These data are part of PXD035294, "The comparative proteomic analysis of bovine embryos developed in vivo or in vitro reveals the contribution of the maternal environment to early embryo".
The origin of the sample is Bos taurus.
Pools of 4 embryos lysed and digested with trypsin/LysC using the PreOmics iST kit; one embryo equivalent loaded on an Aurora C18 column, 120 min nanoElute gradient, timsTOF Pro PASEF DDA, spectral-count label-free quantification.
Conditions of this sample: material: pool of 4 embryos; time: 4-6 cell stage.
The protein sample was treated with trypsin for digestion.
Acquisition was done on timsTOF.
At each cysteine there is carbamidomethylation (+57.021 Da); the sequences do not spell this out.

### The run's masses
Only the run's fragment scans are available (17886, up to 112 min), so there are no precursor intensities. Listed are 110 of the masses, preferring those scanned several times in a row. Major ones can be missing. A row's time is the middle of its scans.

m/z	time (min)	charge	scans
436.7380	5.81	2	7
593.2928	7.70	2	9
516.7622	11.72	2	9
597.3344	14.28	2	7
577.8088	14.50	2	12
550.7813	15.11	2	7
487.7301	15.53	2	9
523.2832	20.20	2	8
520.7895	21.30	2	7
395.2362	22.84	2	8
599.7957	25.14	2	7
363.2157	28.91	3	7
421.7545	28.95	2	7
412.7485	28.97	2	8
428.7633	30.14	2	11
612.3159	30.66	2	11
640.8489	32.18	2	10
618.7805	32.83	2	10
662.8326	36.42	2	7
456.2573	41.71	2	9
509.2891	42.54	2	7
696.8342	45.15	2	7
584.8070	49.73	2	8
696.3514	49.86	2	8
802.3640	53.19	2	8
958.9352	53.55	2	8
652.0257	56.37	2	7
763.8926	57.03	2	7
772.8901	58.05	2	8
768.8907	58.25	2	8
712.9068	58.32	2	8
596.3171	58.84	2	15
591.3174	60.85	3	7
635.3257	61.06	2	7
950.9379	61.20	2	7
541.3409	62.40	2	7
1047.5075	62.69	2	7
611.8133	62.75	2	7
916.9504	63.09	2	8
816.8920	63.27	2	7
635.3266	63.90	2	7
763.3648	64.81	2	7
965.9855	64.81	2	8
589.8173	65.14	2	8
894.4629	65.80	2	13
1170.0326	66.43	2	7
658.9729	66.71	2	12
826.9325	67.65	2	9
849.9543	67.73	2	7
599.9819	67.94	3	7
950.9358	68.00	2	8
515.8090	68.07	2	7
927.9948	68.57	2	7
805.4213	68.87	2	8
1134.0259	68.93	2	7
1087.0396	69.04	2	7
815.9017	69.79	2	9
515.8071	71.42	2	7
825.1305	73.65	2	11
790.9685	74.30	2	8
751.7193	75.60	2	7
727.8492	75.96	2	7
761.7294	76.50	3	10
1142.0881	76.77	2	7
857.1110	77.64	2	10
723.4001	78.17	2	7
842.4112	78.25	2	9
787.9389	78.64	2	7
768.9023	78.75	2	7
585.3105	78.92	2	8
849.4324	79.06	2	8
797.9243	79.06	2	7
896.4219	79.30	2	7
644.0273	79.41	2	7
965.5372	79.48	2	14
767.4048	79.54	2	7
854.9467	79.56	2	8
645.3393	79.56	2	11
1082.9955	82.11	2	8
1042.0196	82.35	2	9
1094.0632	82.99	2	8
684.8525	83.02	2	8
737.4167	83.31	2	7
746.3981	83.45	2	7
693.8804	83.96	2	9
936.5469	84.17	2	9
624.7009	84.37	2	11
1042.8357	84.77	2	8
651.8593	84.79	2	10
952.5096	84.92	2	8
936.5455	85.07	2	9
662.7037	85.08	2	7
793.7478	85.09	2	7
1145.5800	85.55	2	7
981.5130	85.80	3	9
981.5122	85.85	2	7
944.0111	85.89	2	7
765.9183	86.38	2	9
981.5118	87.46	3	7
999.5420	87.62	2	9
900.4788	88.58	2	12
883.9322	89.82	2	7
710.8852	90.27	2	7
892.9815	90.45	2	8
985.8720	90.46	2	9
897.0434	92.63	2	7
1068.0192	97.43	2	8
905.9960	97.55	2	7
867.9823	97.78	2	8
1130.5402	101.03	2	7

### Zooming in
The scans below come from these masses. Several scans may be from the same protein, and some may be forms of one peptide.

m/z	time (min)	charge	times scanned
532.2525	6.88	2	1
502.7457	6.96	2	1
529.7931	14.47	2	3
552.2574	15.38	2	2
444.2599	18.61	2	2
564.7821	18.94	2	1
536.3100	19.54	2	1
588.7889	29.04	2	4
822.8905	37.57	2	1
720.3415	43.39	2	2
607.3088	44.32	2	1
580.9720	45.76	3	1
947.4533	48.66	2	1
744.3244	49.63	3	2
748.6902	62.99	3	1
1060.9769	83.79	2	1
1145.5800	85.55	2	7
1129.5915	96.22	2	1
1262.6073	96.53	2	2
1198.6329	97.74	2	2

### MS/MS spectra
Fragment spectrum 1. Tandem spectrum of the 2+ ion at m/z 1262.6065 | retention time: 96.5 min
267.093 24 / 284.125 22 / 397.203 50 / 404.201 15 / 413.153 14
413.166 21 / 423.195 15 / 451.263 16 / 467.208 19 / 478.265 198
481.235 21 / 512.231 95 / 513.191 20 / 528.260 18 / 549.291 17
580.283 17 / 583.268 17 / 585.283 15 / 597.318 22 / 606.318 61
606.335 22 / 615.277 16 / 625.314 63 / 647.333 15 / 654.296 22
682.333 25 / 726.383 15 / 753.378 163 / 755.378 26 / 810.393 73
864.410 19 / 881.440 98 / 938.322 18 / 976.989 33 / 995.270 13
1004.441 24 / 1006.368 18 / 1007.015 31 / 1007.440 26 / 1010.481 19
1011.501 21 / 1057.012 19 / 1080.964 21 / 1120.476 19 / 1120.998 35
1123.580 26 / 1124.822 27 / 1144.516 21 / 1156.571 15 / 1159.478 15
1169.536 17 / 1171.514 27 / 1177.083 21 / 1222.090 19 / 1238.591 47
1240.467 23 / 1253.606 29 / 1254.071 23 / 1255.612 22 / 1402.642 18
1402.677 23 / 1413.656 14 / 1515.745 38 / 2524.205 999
Likeliest peptide: DPAEVLGAGAELDYLEQFGAPSFK 0.99
From: TACC3 protein (TACC3, A6QL93)
Matched peaks: b3+ 284.125; b4+ 413.166; y4+ 478.265; b5+ 512.231; y6+ 606.318; b6+ 625.314; b7+ 682.333; b8+ 753.378; b9+ 810.393; y8-NH3+ 864.410; b10+ 881.440; y19++ 1007.015; b11+ 1010.481; b12+ 1123.580; y22++ 1156.571; b13+ 1238.591; p-H2O++ 1253.606; p+ 2524.205

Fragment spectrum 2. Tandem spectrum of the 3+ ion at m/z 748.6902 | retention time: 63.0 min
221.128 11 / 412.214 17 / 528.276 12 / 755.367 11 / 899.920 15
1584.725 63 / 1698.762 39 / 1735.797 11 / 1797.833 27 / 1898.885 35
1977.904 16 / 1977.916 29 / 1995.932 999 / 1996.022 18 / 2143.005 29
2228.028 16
Likeliest peptide: TFPTVNPSTGDVICHVAEGDK 0.90
From: Aldehyde dehydrogenase, mitochondrial (ALDH2, P20000)
Matched peaks: a2+ 221.128; int(PTVN) 412.214; b5-H2O+ 528.276; y7+ 755.367; y15+ 1584.725; y16+ 1698.762; y17+ 1797.833; y18+ 1898.885; y19-H2O+ 1977.916; y19+ 1995.932; y20+ 2143.005

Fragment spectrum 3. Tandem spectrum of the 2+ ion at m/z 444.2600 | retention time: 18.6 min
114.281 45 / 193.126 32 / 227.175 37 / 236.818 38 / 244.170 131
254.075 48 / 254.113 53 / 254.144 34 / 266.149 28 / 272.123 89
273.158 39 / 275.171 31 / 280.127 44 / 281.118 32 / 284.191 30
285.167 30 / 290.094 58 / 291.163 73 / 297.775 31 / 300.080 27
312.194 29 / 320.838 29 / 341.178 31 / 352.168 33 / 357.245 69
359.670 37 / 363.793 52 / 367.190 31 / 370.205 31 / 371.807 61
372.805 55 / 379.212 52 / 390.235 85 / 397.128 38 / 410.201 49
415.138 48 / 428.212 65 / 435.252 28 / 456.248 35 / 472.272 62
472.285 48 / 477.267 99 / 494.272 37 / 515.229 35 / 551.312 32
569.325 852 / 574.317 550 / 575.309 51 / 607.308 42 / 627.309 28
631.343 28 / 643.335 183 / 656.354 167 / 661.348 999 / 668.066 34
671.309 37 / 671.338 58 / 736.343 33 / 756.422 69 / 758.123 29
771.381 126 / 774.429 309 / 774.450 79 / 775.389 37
Likeliest peptide: ILSPSVGSK 0.99
From: TACC3 protein (TACC3, A6QL93)
Matched peaks: b2+ 227.175; int(SPS-H2O) 254.113; int(SPS) 272.123; y3-H2O+ 273.158; y3+ 291.163; y8-NH3++ 379.212; y4+ 390.235; int(PSVGS) 428.212; p-H2O++ 435.252; y5+ 477.267; y6+ 574.317; y7-H2O+ 643.335; y7+ 661.348; y8-H2O+ 756.422; y8+ 774.429
Probable second peptide in the scan: DDSPDLPK/2 at m/z 443.71, with y3+ 357.245; y4+ 472.272; y5+ 569.325; y7+ 771.381

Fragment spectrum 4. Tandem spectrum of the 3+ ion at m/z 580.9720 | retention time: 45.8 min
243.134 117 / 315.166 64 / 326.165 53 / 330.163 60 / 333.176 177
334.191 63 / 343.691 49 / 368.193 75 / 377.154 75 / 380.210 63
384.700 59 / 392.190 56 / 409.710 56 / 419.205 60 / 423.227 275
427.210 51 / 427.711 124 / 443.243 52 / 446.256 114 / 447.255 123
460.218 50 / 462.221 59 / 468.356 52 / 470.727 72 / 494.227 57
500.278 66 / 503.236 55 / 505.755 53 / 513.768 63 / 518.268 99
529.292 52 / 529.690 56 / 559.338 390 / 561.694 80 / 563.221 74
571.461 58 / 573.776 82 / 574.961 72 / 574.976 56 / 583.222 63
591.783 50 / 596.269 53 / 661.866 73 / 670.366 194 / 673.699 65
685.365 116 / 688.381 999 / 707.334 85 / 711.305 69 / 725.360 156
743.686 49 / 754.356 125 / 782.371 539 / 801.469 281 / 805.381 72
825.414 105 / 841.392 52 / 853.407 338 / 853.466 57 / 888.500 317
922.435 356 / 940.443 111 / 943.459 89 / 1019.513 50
Likeliest peptide: VSHVSTGGGASLELLEGK 0.99
From: Phosphoglycerate kinase 1 (PGK1, Q3T0P6)
Matched peaks: int(LE) 243.134; y3-H2O+ 315.166; int(SLE) 330.163; y3+ 333.176; b4+ 423.227; b10++ 427.210; y4+ 446.256; b11++ 470.727; y10-NH3++ 500.278; b12-H2O++ 518.268; y5+ 559.338; p-H2O+++ 574.976; b13++ 591.783; y6-H2O+ 670.366; y6+ 688.381; b8-H2O+ 707.334; b8+ 725.360; b9+ 782.371; y7+ 801.469; a10+ 825.414; b10+ 853.407; y8+ 888.500; b11-H2O+ 922.435; b11+ 940.443

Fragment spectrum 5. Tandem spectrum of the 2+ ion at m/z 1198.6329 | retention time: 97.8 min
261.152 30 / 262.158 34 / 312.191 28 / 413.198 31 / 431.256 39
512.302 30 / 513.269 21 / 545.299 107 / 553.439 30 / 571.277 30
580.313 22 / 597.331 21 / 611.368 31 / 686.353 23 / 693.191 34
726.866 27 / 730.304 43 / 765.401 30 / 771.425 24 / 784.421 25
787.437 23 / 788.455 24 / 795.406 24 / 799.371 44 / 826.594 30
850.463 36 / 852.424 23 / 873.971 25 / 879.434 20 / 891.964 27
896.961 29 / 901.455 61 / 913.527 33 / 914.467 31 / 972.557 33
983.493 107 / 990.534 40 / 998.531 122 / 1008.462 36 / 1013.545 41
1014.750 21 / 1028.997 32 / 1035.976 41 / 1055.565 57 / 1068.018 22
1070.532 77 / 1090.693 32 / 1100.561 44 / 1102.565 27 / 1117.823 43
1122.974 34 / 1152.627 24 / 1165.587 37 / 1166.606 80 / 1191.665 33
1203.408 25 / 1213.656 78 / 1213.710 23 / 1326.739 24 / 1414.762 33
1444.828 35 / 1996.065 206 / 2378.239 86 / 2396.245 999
Likeliest peptide: ASELPVSEVASILQADLQNGLNK 0.90
From: Calcium-transporting ATPase type 2C member 1 (ATP2C1, P57709)
Matched peaks: y2+ 261.152; int(PVSE) 413.198; y4+ 431.256; y5+ 545.299; b6+ 597.331; y17-NH3++ 891.964; y8+ 901.455; b10+ 983.493; y19++ 998.531; b11+ 1070.532; y10+ 1100.561; b12-H2O+ 1165.587; y11+ 1213.656; y12+ 1326.739; y19+ 1996.065; p+ 2396.245

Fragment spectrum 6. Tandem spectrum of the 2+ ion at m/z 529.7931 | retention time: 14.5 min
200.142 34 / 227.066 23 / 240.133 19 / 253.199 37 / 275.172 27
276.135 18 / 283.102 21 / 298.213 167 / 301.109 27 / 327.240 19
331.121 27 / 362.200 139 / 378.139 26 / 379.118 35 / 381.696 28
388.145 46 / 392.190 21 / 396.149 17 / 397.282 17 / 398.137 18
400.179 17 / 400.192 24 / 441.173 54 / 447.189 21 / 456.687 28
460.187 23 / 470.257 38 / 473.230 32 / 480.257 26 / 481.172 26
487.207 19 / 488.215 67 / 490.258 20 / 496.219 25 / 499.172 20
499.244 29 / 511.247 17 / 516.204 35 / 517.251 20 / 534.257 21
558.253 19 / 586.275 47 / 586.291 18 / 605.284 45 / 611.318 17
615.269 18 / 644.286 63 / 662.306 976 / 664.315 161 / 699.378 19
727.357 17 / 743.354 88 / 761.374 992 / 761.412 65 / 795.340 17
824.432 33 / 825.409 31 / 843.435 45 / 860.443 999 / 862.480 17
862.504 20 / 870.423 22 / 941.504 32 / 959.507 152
Likeliest peptide: VVVVGDQSAGK 0.99
From: Dynamin-like GTPase OPA1, mitochondrial (OPA1, A0A3Q1LJL3)
Matched peaks: y3+ 275.172; b3+ 298.213; int(DQS) 331.121; y4+ 362.200; int(GDQS) 388.145; b4+ 397.282; int(VGDQ) 400.179; y5-NH3+ 473.230; y10++ 480.257; y5+ 490.258; y6+ 605.284; y7-H2O+ 644.286; y7+ 662.306; y8-H2O+ 743.354; y8+ 761.374; y9+ 860.443; y10-H2O+ 941.504; y10+ 959.507

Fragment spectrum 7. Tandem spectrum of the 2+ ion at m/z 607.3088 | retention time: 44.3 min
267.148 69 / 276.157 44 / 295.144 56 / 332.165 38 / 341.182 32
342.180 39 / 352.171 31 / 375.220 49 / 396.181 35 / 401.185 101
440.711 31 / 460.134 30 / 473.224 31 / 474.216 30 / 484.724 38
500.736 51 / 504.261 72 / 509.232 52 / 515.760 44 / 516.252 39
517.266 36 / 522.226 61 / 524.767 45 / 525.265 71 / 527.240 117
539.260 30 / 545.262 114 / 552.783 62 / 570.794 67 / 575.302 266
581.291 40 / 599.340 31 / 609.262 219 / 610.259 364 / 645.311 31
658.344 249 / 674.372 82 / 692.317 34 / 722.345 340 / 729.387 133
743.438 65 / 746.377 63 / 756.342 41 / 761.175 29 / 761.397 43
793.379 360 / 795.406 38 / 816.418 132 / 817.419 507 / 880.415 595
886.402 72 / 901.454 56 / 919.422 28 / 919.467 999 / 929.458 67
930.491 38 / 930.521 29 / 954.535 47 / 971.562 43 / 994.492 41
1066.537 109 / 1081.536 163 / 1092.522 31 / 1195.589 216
Likeliest peptide: FFTGSVAEVEK 0.99
From: E3 ubiquitin-protein ligase TRIM32 (TRIM32, F6RLZ6)
Matched peaks: a2+ 267.148; y2+ 276.157; b2+ 295.144; y3+ 375.220; y4+ 504.261; b5-H2O+ 522.226; y10-H2O++ 524.767; y10-NH3++ 525.265; y5+ 575.302; y6+ 674.372; y7+ 761.397; y9-H2O+ 901.454; y9+ 919.467; y10+ 1066.537
Probable second peptide in the scan: MSLSALSEM(+15.99)AR/2 at m/z 606.29, with b3+ 332.165; y5+ 609.262; y6+ 722.345; y7+ 793.379; y8+ 880.415

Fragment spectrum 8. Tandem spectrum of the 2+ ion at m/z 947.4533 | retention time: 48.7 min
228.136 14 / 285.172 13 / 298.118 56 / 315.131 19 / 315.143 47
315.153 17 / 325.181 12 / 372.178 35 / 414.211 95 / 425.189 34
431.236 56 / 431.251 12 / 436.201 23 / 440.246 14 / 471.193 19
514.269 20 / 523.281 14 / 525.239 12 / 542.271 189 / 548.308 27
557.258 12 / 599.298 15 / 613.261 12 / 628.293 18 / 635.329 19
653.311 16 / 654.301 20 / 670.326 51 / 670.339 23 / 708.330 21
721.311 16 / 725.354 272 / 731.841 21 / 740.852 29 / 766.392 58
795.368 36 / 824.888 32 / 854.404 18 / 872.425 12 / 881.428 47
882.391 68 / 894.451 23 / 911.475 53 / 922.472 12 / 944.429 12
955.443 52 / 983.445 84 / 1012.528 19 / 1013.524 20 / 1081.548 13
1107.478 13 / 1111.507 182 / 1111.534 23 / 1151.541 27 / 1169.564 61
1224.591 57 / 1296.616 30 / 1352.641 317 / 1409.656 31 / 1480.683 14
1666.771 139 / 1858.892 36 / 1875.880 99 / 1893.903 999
Likeliest peptide: LEELNALQTSCSSSINK 0.99
From: Transmembrane protein 120B (TMEM120B, A6QPF8)
Matched peaks: b3+ 372.178; y5+ 548.308; b5+ 599.298; y6+ 635.329; b6-NH3+ 653.311; b6+ 670.339; b7-NH3+ 766.392; y7+ 795.368; y8+ 882.391; b8-NH3+ 894.451; b8+ 911.475; y9+ 983.445; b9+ 1012.528; b9+ 13C 1013.524; b10-H2O+ 1081.548; y10+ 1111.507; y11+ 1224.591; y13+ 1409.656

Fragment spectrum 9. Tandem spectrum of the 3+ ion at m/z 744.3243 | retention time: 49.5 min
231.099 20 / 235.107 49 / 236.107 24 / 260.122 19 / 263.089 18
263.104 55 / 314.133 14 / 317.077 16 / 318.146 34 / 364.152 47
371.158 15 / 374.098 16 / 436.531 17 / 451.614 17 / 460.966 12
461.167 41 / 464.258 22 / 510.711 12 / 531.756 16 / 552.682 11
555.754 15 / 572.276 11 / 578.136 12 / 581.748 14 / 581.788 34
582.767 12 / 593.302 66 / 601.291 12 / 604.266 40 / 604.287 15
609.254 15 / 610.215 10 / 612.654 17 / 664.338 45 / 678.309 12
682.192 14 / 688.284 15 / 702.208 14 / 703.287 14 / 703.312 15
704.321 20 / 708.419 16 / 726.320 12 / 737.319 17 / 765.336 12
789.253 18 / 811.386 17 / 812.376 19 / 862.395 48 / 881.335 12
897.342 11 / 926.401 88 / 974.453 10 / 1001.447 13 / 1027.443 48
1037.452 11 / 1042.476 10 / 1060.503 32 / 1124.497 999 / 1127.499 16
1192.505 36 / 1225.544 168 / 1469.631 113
Likeliest peptide: unknown
Some peaks fit a peptide that may have been co-isolated: DFTPTDM(+15.99)AEFAAR/2 at m/z 744.32, with b2+ 263.104; b3+ 364.152; y4+ 464.258; y5+ 593.302; y6+ 664.338; y8+ 926.401; y10+ 1124.497; y11+ 1225.544

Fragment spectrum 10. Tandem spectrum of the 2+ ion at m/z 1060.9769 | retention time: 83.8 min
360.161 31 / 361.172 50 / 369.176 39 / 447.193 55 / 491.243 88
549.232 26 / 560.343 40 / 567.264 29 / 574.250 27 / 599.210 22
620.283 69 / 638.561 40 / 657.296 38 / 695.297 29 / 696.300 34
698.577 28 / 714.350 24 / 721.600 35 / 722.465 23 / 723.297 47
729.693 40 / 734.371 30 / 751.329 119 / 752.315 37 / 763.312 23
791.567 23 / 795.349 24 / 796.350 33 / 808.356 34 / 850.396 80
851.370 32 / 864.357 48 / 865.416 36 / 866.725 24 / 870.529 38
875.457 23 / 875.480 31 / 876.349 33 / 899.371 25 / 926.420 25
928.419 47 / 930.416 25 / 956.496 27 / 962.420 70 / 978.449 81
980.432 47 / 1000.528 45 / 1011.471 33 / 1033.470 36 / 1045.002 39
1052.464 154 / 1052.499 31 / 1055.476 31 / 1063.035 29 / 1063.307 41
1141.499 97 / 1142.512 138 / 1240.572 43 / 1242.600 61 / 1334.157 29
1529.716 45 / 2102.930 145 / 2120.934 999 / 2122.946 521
Likeliest peptide: IMDSFEGTVYQVMEESQK 0.99
From: TACC3 protein (TACC3, A6QL93)
Matched peaks: b3+ 360.161; b4+ 447.193; y4+ 491.243; y5+ 620.283; a6+ 695.297; b6+ 723.297; y6+ 751.329; y7+ 850.396; y16-NH3++ 930.416; b9-H2O+ 962.420; y8+ 978.449; b9+ 980.432; p-NH3++ 1052.464; y9+ 1141.499; y10+ 1240.572; p+ 2120.934

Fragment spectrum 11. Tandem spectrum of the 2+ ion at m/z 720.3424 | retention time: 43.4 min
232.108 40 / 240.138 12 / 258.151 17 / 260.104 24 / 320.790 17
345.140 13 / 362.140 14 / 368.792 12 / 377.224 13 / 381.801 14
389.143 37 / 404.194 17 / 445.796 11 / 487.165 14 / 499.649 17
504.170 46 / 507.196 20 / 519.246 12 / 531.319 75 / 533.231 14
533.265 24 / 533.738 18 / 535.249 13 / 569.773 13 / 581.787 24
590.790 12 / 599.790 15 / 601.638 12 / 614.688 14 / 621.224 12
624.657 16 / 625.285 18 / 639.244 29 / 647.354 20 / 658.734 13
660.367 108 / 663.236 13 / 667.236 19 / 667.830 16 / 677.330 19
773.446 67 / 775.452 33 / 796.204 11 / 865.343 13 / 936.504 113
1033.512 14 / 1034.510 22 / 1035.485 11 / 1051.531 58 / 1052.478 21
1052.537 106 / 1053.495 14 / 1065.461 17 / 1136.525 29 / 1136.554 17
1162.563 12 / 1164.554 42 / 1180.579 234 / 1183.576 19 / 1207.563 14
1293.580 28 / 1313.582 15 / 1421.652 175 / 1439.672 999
Likeliest peptide: CVEDYIERVEK 0.99
From: TACC3 protein (TACC3, A6QL93)
Matched peaks: a2+ 232.108; b2+ 260.104; b3+ 389.143; b4+ 504.170; y4+ 531.319; b8++ 533.231; y9-H2O++ 581.787; y9++ 590.790; y5+ 660.367; b5+ 667.236; y6+ 773.446; y7+ 936.504; y8-H2O+ 1033.512; y8-NH3+ 1034.510; y8+ 1051.531; b8+ 1065.461; y9-H2O+ 1162.563; y9+ 1180.579; b10+ 1293.580; p+ 1439.672

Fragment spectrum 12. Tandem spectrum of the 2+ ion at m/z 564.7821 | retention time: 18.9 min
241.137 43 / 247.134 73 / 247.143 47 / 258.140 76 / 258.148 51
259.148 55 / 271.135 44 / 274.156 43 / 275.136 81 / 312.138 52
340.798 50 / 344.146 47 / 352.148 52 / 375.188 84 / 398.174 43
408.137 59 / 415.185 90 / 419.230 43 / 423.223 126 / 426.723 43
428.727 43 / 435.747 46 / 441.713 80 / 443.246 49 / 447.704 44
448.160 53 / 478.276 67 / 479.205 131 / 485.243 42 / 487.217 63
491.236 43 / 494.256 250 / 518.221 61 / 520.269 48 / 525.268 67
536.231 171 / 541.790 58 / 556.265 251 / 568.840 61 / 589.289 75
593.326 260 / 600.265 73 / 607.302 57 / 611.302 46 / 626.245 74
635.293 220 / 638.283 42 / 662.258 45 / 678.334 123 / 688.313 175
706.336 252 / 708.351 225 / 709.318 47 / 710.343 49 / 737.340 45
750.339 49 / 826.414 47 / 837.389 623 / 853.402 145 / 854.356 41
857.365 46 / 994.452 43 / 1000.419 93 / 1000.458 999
Likeliest peptide: KYEDVAFEK 0.99
From: Calmegin (CLGN, Q3SYT6)
Matched peaks: y2-H2O+ 258.140; b2-H2O+ 274.156; b2-NH3+ 275.136; int(EDV) 344.146; int(YED) 408.137; y3+ 423.223; y4+ 494.256; b4-H2O+ 518.221; b4+ 536.231; p-NH3++ 556.265; y5+ 593.326; a5+ 607.302; b5+ 635.293; b6+ 706.336; y6+ 708.351; y7+ 837.389; b7+ 853.402; y8+ 1000.458

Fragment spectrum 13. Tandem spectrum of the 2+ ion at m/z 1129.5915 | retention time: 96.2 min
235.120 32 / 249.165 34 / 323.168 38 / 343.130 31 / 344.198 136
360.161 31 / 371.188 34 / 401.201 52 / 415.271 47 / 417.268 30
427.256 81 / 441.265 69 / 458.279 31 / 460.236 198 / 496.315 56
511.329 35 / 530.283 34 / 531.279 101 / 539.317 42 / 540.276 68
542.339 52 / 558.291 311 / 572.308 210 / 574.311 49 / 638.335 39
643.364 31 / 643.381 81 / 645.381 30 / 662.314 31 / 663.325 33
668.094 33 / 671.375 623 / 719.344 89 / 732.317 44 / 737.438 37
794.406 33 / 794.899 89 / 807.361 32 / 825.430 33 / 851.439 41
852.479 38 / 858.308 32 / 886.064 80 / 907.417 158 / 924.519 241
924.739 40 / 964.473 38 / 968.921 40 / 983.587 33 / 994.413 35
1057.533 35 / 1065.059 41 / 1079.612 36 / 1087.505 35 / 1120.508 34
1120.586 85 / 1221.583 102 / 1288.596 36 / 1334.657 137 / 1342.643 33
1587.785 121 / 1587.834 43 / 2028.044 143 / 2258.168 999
Likeliest peptide: MVLVDLPGVINTVTSGMAPDTK 0.99
From: Dynamin-like GTPase OPA1, mitochondrial (OPA1, A0A3Q1LJL3)
Matched peaks: b3+ 344.198; int(VLVD) 427.256; int(LVDL) 441.265; y4+ 460.236; y5+ 531.279; b5-H2O+ 540.276; b5+ 558.291; a6+ 643.381; y6+ 662.314; b6+ 671.375; y7+ 719.344; y16++ 794.406; y9+ 907.417; b9+ 924.519; p-H2O++ 1120.586; y12+ 1221.583; y13+ 1334.657; y16+ 1587.785; y20+ 2028.044; p+ 2258.168

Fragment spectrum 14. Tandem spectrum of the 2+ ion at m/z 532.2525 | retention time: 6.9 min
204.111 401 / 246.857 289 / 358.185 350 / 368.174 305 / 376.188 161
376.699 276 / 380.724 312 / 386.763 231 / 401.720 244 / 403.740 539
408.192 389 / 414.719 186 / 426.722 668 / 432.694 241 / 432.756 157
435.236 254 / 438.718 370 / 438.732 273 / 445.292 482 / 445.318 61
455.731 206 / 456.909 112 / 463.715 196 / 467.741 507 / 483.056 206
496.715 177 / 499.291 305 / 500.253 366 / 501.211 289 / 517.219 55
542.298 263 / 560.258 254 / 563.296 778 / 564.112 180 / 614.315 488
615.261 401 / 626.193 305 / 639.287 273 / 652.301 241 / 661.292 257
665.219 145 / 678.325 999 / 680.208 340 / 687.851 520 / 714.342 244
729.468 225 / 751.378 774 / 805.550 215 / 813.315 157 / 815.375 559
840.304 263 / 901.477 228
Likeliest peptide: FTHDQIM(+15.99)R 0.99
From: Akirin-2 (AKIRIN2, A8YXY8)
Matched peaks: a3+ 358.185; b3-H2O+ 368.174; y6++ 408.192; y3+ 435.236; p-CH4SO++ 500.253; b4+ 501.211; y4+ 563.296; y5-NH3+ 661.292; y5+ 678.325; y6-CH4SO+ 751.378; y6+ 815.375

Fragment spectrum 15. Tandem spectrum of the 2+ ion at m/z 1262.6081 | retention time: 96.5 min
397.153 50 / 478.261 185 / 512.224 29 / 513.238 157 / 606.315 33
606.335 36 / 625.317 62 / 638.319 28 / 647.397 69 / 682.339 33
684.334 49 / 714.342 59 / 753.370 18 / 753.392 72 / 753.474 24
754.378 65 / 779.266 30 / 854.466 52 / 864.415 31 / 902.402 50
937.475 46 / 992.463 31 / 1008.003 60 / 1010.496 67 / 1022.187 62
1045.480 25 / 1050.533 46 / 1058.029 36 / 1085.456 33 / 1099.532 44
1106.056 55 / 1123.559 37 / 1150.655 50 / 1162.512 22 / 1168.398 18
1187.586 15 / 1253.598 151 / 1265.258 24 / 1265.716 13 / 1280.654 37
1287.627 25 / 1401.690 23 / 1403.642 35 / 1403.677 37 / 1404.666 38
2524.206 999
The same precursor as scan 1 and at about the same time. Recurring here: scan 1's b6+, b7+, b8+, b11+, b12+, y4+ and y6+.
Likeliest peptide: DPAEVLGAGAELDYLEQFGAPSFK 0.90
From: TACC3 protein (TACC3, A6QL93)
Matched peaks: y4+ 478.261; y6+ 606.315; b6+ 625.317; b7+ 682.339; b8+ 753.370; y7+ 753.392; y8-NH3+ 864.415; b11-H2O+ 992.463; b11+ 1010.496; b12+ 1123.559; p-H2O++ 1253.598; y12+ 1401.690; p+ 2524.206

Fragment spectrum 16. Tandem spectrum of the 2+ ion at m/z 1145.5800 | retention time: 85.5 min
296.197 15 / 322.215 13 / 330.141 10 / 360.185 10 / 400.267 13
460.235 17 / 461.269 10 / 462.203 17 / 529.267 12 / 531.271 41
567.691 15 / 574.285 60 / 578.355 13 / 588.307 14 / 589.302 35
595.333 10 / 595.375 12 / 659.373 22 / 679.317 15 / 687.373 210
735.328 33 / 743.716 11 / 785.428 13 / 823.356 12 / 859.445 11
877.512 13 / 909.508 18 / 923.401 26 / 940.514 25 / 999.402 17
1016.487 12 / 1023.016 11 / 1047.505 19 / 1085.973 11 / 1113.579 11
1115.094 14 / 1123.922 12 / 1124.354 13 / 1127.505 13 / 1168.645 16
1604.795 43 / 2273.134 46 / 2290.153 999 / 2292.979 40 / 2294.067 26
Likeliest peptide: M(+15.99)VLVDLPGVINTVTSGM(+15.99)APDTK 0.90
From: Dynamin-like GTPase OPA1, mitochondrial (OPA1, A0A3Q1LJL3)
Matched peaks: b3-CH4SO+ 296.197; b3+ 360.185; y4+ 460.235; y5+ 531.271; b5+ 574.285; a6+ 659.373; b6+ 687.373; y7+ 735.328; y9+ 923.401; b9+ 940.514; p-CH4SO++ 1113.579; p+ 2290.153

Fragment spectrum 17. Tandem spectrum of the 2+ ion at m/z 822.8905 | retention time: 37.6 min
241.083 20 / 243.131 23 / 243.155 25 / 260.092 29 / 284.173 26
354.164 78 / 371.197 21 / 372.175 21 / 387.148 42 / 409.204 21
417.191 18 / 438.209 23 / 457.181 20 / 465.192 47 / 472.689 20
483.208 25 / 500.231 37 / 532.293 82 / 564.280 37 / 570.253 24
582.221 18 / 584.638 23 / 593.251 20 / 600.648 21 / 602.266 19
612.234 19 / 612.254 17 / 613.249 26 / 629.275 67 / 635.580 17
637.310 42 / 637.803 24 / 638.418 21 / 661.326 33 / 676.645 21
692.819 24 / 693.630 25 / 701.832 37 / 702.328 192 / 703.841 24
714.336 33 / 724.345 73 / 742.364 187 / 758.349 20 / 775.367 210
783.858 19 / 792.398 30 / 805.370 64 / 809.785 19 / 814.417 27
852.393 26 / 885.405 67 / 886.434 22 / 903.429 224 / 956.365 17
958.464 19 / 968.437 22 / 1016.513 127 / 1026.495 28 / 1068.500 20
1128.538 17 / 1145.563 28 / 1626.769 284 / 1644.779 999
Likeliest peptide: ELEEQLQNETFHK 0.98
From: Shootin-1 (SHTN1, A0A3Q1MCX8)
Matched peaks: b2+ 243.131; y2+ 284.173; b3-H2O+ 354.164; b3+ 372.175; int(EEQ) 387.148; b4-H2O+ 483.208; int(LEEQ) 500.231; y4+ 532.293; y9-NH3++ 564.280; b5-NH3+ 612.254; b5+ 629.275; y10++ 637.310; y5+ 661.326; y11-H2O++ 692.819; y11++ 701.832; b6-H2O+ 724.345; b6+ 742.364; y6-NH3+ 758.349; y6+ 775.367; b7-H2O+ 852.393; y7-H2O+ 885.405; y7+ 903.429; y8+ 1016.513; p+ 1644.779

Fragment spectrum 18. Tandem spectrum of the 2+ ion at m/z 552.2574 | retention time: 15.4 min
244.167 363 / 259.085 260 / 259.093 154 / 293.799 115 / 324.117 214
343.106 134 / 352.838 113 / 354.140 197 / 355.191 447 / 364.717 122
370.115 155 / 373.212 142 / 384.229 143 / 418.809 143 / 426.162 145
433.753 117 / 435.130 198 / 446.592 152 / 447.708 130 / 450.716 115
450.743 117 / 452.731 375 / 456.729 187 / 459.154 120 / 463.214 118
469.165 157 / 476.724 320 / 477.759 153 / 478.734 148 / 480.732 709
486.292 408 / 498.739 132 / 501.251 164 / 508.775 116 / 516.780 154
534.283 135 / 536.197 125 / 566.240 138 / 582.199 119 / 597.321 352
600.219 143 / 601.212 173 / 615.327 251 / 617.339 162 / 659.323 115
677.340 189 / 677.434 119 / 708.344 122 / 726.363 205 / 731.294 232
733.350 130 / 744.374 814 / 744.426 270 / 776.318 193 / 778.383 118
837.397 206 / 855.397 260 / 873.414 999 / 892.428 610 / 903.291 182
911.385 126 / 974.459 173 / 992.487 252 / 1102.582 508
Likeliest peptide: ETEEELEPK 0.99
From: Nucleotide exchange factor SIL1 (SIL1, Q32KV6)
Matched peaks: y2+ 244.167; y3-H2O+ 355.191; y3+ 373.212; y8-H2O++ 478.734; y4+ 486.292; y5-H2O+ 597.321; b5-H2O+ 600.219; y5+ 615.327; y6-H2O+ 726.363; y6+ 744.374; y7-H2O+ 855.397; y7+ 873.414; y8+ 974.459

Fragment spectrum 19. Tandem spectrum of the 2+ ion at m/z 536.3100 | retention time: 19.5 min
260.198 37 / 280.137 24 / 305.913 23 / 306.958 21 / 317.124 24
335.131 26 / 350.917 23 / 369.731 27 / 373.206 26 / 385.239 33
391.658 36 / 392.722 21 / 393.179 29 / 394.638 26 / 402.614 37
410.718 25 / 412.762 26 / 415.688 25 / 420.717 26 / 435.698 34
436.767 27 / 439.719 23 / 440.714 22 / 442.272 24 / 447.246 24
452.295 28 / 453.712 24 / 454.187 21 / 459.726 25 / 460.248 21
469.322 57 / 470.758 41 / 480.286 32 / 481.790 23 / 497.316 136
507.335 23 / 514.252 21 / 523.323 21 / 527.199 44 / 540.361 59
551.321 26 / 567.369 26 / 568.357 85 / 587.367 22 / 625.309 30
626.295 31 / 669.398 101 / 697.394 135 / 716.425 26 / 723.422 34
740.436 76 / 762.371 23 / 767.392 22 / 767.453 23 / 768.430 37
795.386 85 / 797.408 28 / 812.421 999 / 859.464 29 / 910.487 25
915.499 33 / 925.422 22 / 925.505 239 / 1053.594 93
Likeliest peptide: RVQLAEDLK 0.99
From: Dynamin-like GTPase OPA1, mitochondrial (OPA1, A0A3Q1LJL3)
Matched peaks: y2+ 260.198; a4+ 469.322; b4-NH3+ 480.286; b4+ 497.316; a5+ 540.361; b5-NH3+ 551.321; b5+ 568.357; a6+ 669.398; b6+ 697.394; b7-NH3+ 795.386; b7+ 812.421; y8+ 915.499; b8+ 925.505

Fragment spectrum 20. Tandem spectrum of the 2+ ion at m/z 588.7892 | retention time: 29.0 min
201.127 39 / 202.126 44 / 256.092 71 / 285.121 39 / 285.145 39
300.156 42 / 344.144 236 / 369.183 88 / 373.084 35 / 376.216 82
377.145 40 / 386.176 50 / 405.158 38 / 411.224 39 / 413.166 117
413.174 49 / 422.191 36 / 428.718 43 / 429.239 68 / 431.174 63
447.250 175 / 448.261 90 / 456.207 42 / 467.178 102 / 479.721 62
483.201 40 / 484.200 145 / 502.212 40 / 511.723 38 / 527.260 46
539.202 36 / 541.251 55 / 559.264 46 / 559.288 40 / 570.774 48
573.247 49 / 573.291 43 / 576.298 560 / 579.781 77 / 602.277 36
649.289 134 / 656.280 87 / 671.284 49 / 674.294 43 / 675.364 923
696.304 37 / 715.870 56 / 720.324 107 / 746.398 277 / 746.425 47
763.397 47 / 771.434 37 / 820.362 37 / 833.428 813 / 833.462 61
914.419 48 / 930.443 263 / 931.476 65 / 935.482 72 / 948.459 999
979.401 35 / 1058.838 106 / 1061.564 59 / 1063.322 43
Likeliest peptide: DLDSAVEATQK 0.99
From: TACC3 protein (TACC3, A6QL93)
Matched peaks: a2+ 201.127; int(AVE) 300.156; b3+ 344.144; y3+ 376.216; b4-H2O+ 413.166; y4-H2O+ 429.239; b4+ 431.174; y4+ 447.250; b5-H2O+ 484.200; b5+ 502.212; y5-NH3+ 559.264; y5+ 576.298; p-H2O++ 579.781; y6+ 675.364; y7+ 746.398; y8+ 833.428; y9-H2O+ 930.443; y9+ 948.459

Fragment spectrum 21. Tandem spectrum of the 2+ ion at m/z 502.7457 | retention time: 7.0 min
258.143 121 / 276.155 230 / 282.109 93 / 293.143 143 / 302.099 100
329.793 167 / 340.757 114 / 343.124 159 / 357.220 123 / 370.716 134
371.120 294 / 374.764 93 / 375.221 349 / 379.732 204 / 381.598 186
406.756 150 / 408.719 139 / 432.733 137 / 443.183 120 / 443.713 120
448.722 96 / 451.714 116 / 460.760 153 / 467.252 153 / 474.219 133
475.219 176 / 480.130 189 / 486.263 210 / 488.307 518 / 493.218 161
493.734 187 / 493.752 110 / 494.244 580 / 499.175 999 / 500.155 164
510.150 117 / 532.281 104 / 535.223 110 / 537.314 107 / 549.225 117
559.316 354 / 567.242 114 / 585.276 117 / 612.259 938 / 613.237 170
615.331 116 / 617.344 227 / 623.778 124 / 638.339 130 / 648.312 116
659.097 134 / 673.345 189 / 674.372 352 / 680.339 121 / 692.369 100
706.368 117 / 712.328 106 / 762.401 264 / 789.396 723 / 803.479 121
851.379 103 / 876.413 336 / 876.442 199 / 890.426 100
Likeliest peptide: QSDGEIVEK 0.99
From: Calmegin (CLGN, Q3SYT6)
Matched peaks: y2-H2O+ 258.143; y2+ 276.155; int(DGE) 302.099; y3-H2O+ 357.220; b4-NH3+ 371.120; y3+ 375.221; y4+ 488.307; p-H2O++ 493.734; b5-H2O+ 499.175; b5-NH3+ 500.155; b6-H2O+ 612.259; b6-NH3+ 613.237; y5+ 617.344; y6+ 674.372; y7+ 789.396; y8+ 876.442

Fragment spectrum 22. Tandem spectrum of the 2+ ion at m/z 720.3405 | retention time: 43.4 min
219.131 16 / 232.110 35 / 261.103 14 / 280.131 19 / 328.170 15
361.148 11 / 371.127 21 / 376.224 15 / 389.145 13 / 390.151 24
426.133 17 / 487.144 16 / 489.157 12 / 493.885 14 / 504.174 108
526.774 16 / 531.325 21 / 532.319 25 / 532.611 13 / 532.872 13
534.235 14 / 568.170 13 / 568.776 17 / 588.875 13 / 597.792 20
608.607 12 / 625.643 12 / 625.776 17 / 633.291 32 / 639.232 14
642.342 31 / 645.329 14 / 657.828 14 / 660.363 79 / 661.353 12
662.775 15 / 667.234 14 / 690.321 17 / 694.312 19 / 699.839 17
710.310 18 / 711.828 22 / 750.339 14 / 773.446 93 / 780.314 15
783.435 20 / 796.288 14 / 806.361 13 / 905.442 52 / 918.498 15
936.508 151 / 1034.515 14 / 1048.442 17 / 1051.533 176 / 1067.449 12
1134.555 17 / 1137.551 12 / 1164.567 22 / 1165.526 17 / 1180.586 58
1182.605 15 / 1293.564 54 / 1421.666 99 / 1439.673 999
Same precursor as scan 11 and at about the same time. Recurring here: that scan's b5+, b10+, y4+, y5+, y6+, y7+, y8+ and y9+.
Likeliest peptide: CVEDYIERVEK 0.99
From: TACC3 protein (TACC3, A6QL93)
Matched peaks: a2+ 232.110; a3+ 361.148; b3+ 389.145; b4+ 504.174; y4+ 531.325; y5-H2O+ 642.342; y5+ 660.363; b5+ 667.234; p-NH3++ 711.828; y6+ 773.446; b6+ 780.314; y7-H2O+ 918.498; y7+ 936.508; y8-NH3+ 1034.515; b8-NH3+ 1048.442; y8+ 1051.533; y9+ 1180.586; b10+ 1293.564; p+ 1439.673

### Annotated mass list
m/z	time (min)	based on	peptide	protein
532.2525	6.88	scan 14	FTHDQIM(+15.99)R	AKIRIN2
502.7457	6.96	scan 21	QSDGEIVEK	CLGN
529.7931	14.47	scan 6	VVVVGDQSAGK	OPA1
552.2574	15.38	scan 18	ETEEELEPK	SIL1
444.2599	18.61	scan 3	ILSPSVGSK	TACC3
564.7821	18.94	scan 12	KYEDVAFEK	CLGN
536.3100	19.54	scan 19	RVQLAEDLK	OPA1
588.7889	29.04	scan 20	DLDSAVEATQK	TACC3
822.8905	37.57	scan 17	ELEEQLQNETFHK	SHTN1
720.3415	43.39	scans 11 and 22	CVEDYIERVEK	TACC3
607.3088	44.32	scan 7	FFTGSVAEVEK	TRIM32
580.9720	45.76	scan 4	VSHVSTGGGASLELLEGK	PGK1
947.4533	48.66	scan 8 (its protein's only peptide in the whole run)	LEELNALQTSCSSSINK	TMEM120B (rests on one peptide)
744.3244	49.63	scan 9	unknown	-
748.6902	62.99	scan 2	TFPTVNPSTGDVICHVAEGDK	ALDH2
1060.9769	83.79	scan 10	IMDSFEGTVYQVMEESQK	TACC3
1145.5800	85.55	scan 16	M(+15.99)VLVDLPGVINTVTSGM(+15.99)APDTK	OPA1
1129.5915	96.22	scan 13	MVLVDLPGVINTVTSGMAPDTK	OPA1
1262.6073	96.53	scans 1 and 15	DPAEVLGAGAELDYLEQFGAPSFK	TACC3
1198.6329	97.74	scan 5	ASELPVSEVASILQADLQNGLNK	ATP2C1

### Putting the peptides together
- Scans 1, 3, 10, 11, 15, 20 and 22: 5 peptides of TACC3 protein (TACC3, A6QL93). These scans cover residues 69-77, 469-492, 615-625, 647-664 and 721-731 of its 810 residues.
- Scans 6, 13, 16 and 19: 3 peptides of Dynamin-like GTPase OPA1, mitochondrial (OPA1, A0A3Q1LJL3). These scans cover residues 362-372, 465-486 and 1003-1011 of its 1031 residues.
- Scans 12 and 21: 2 peptides of Calmegin (CLGN, Q3SYT6). These scans cover residues 495-503 and 538-546 of its 606 residues.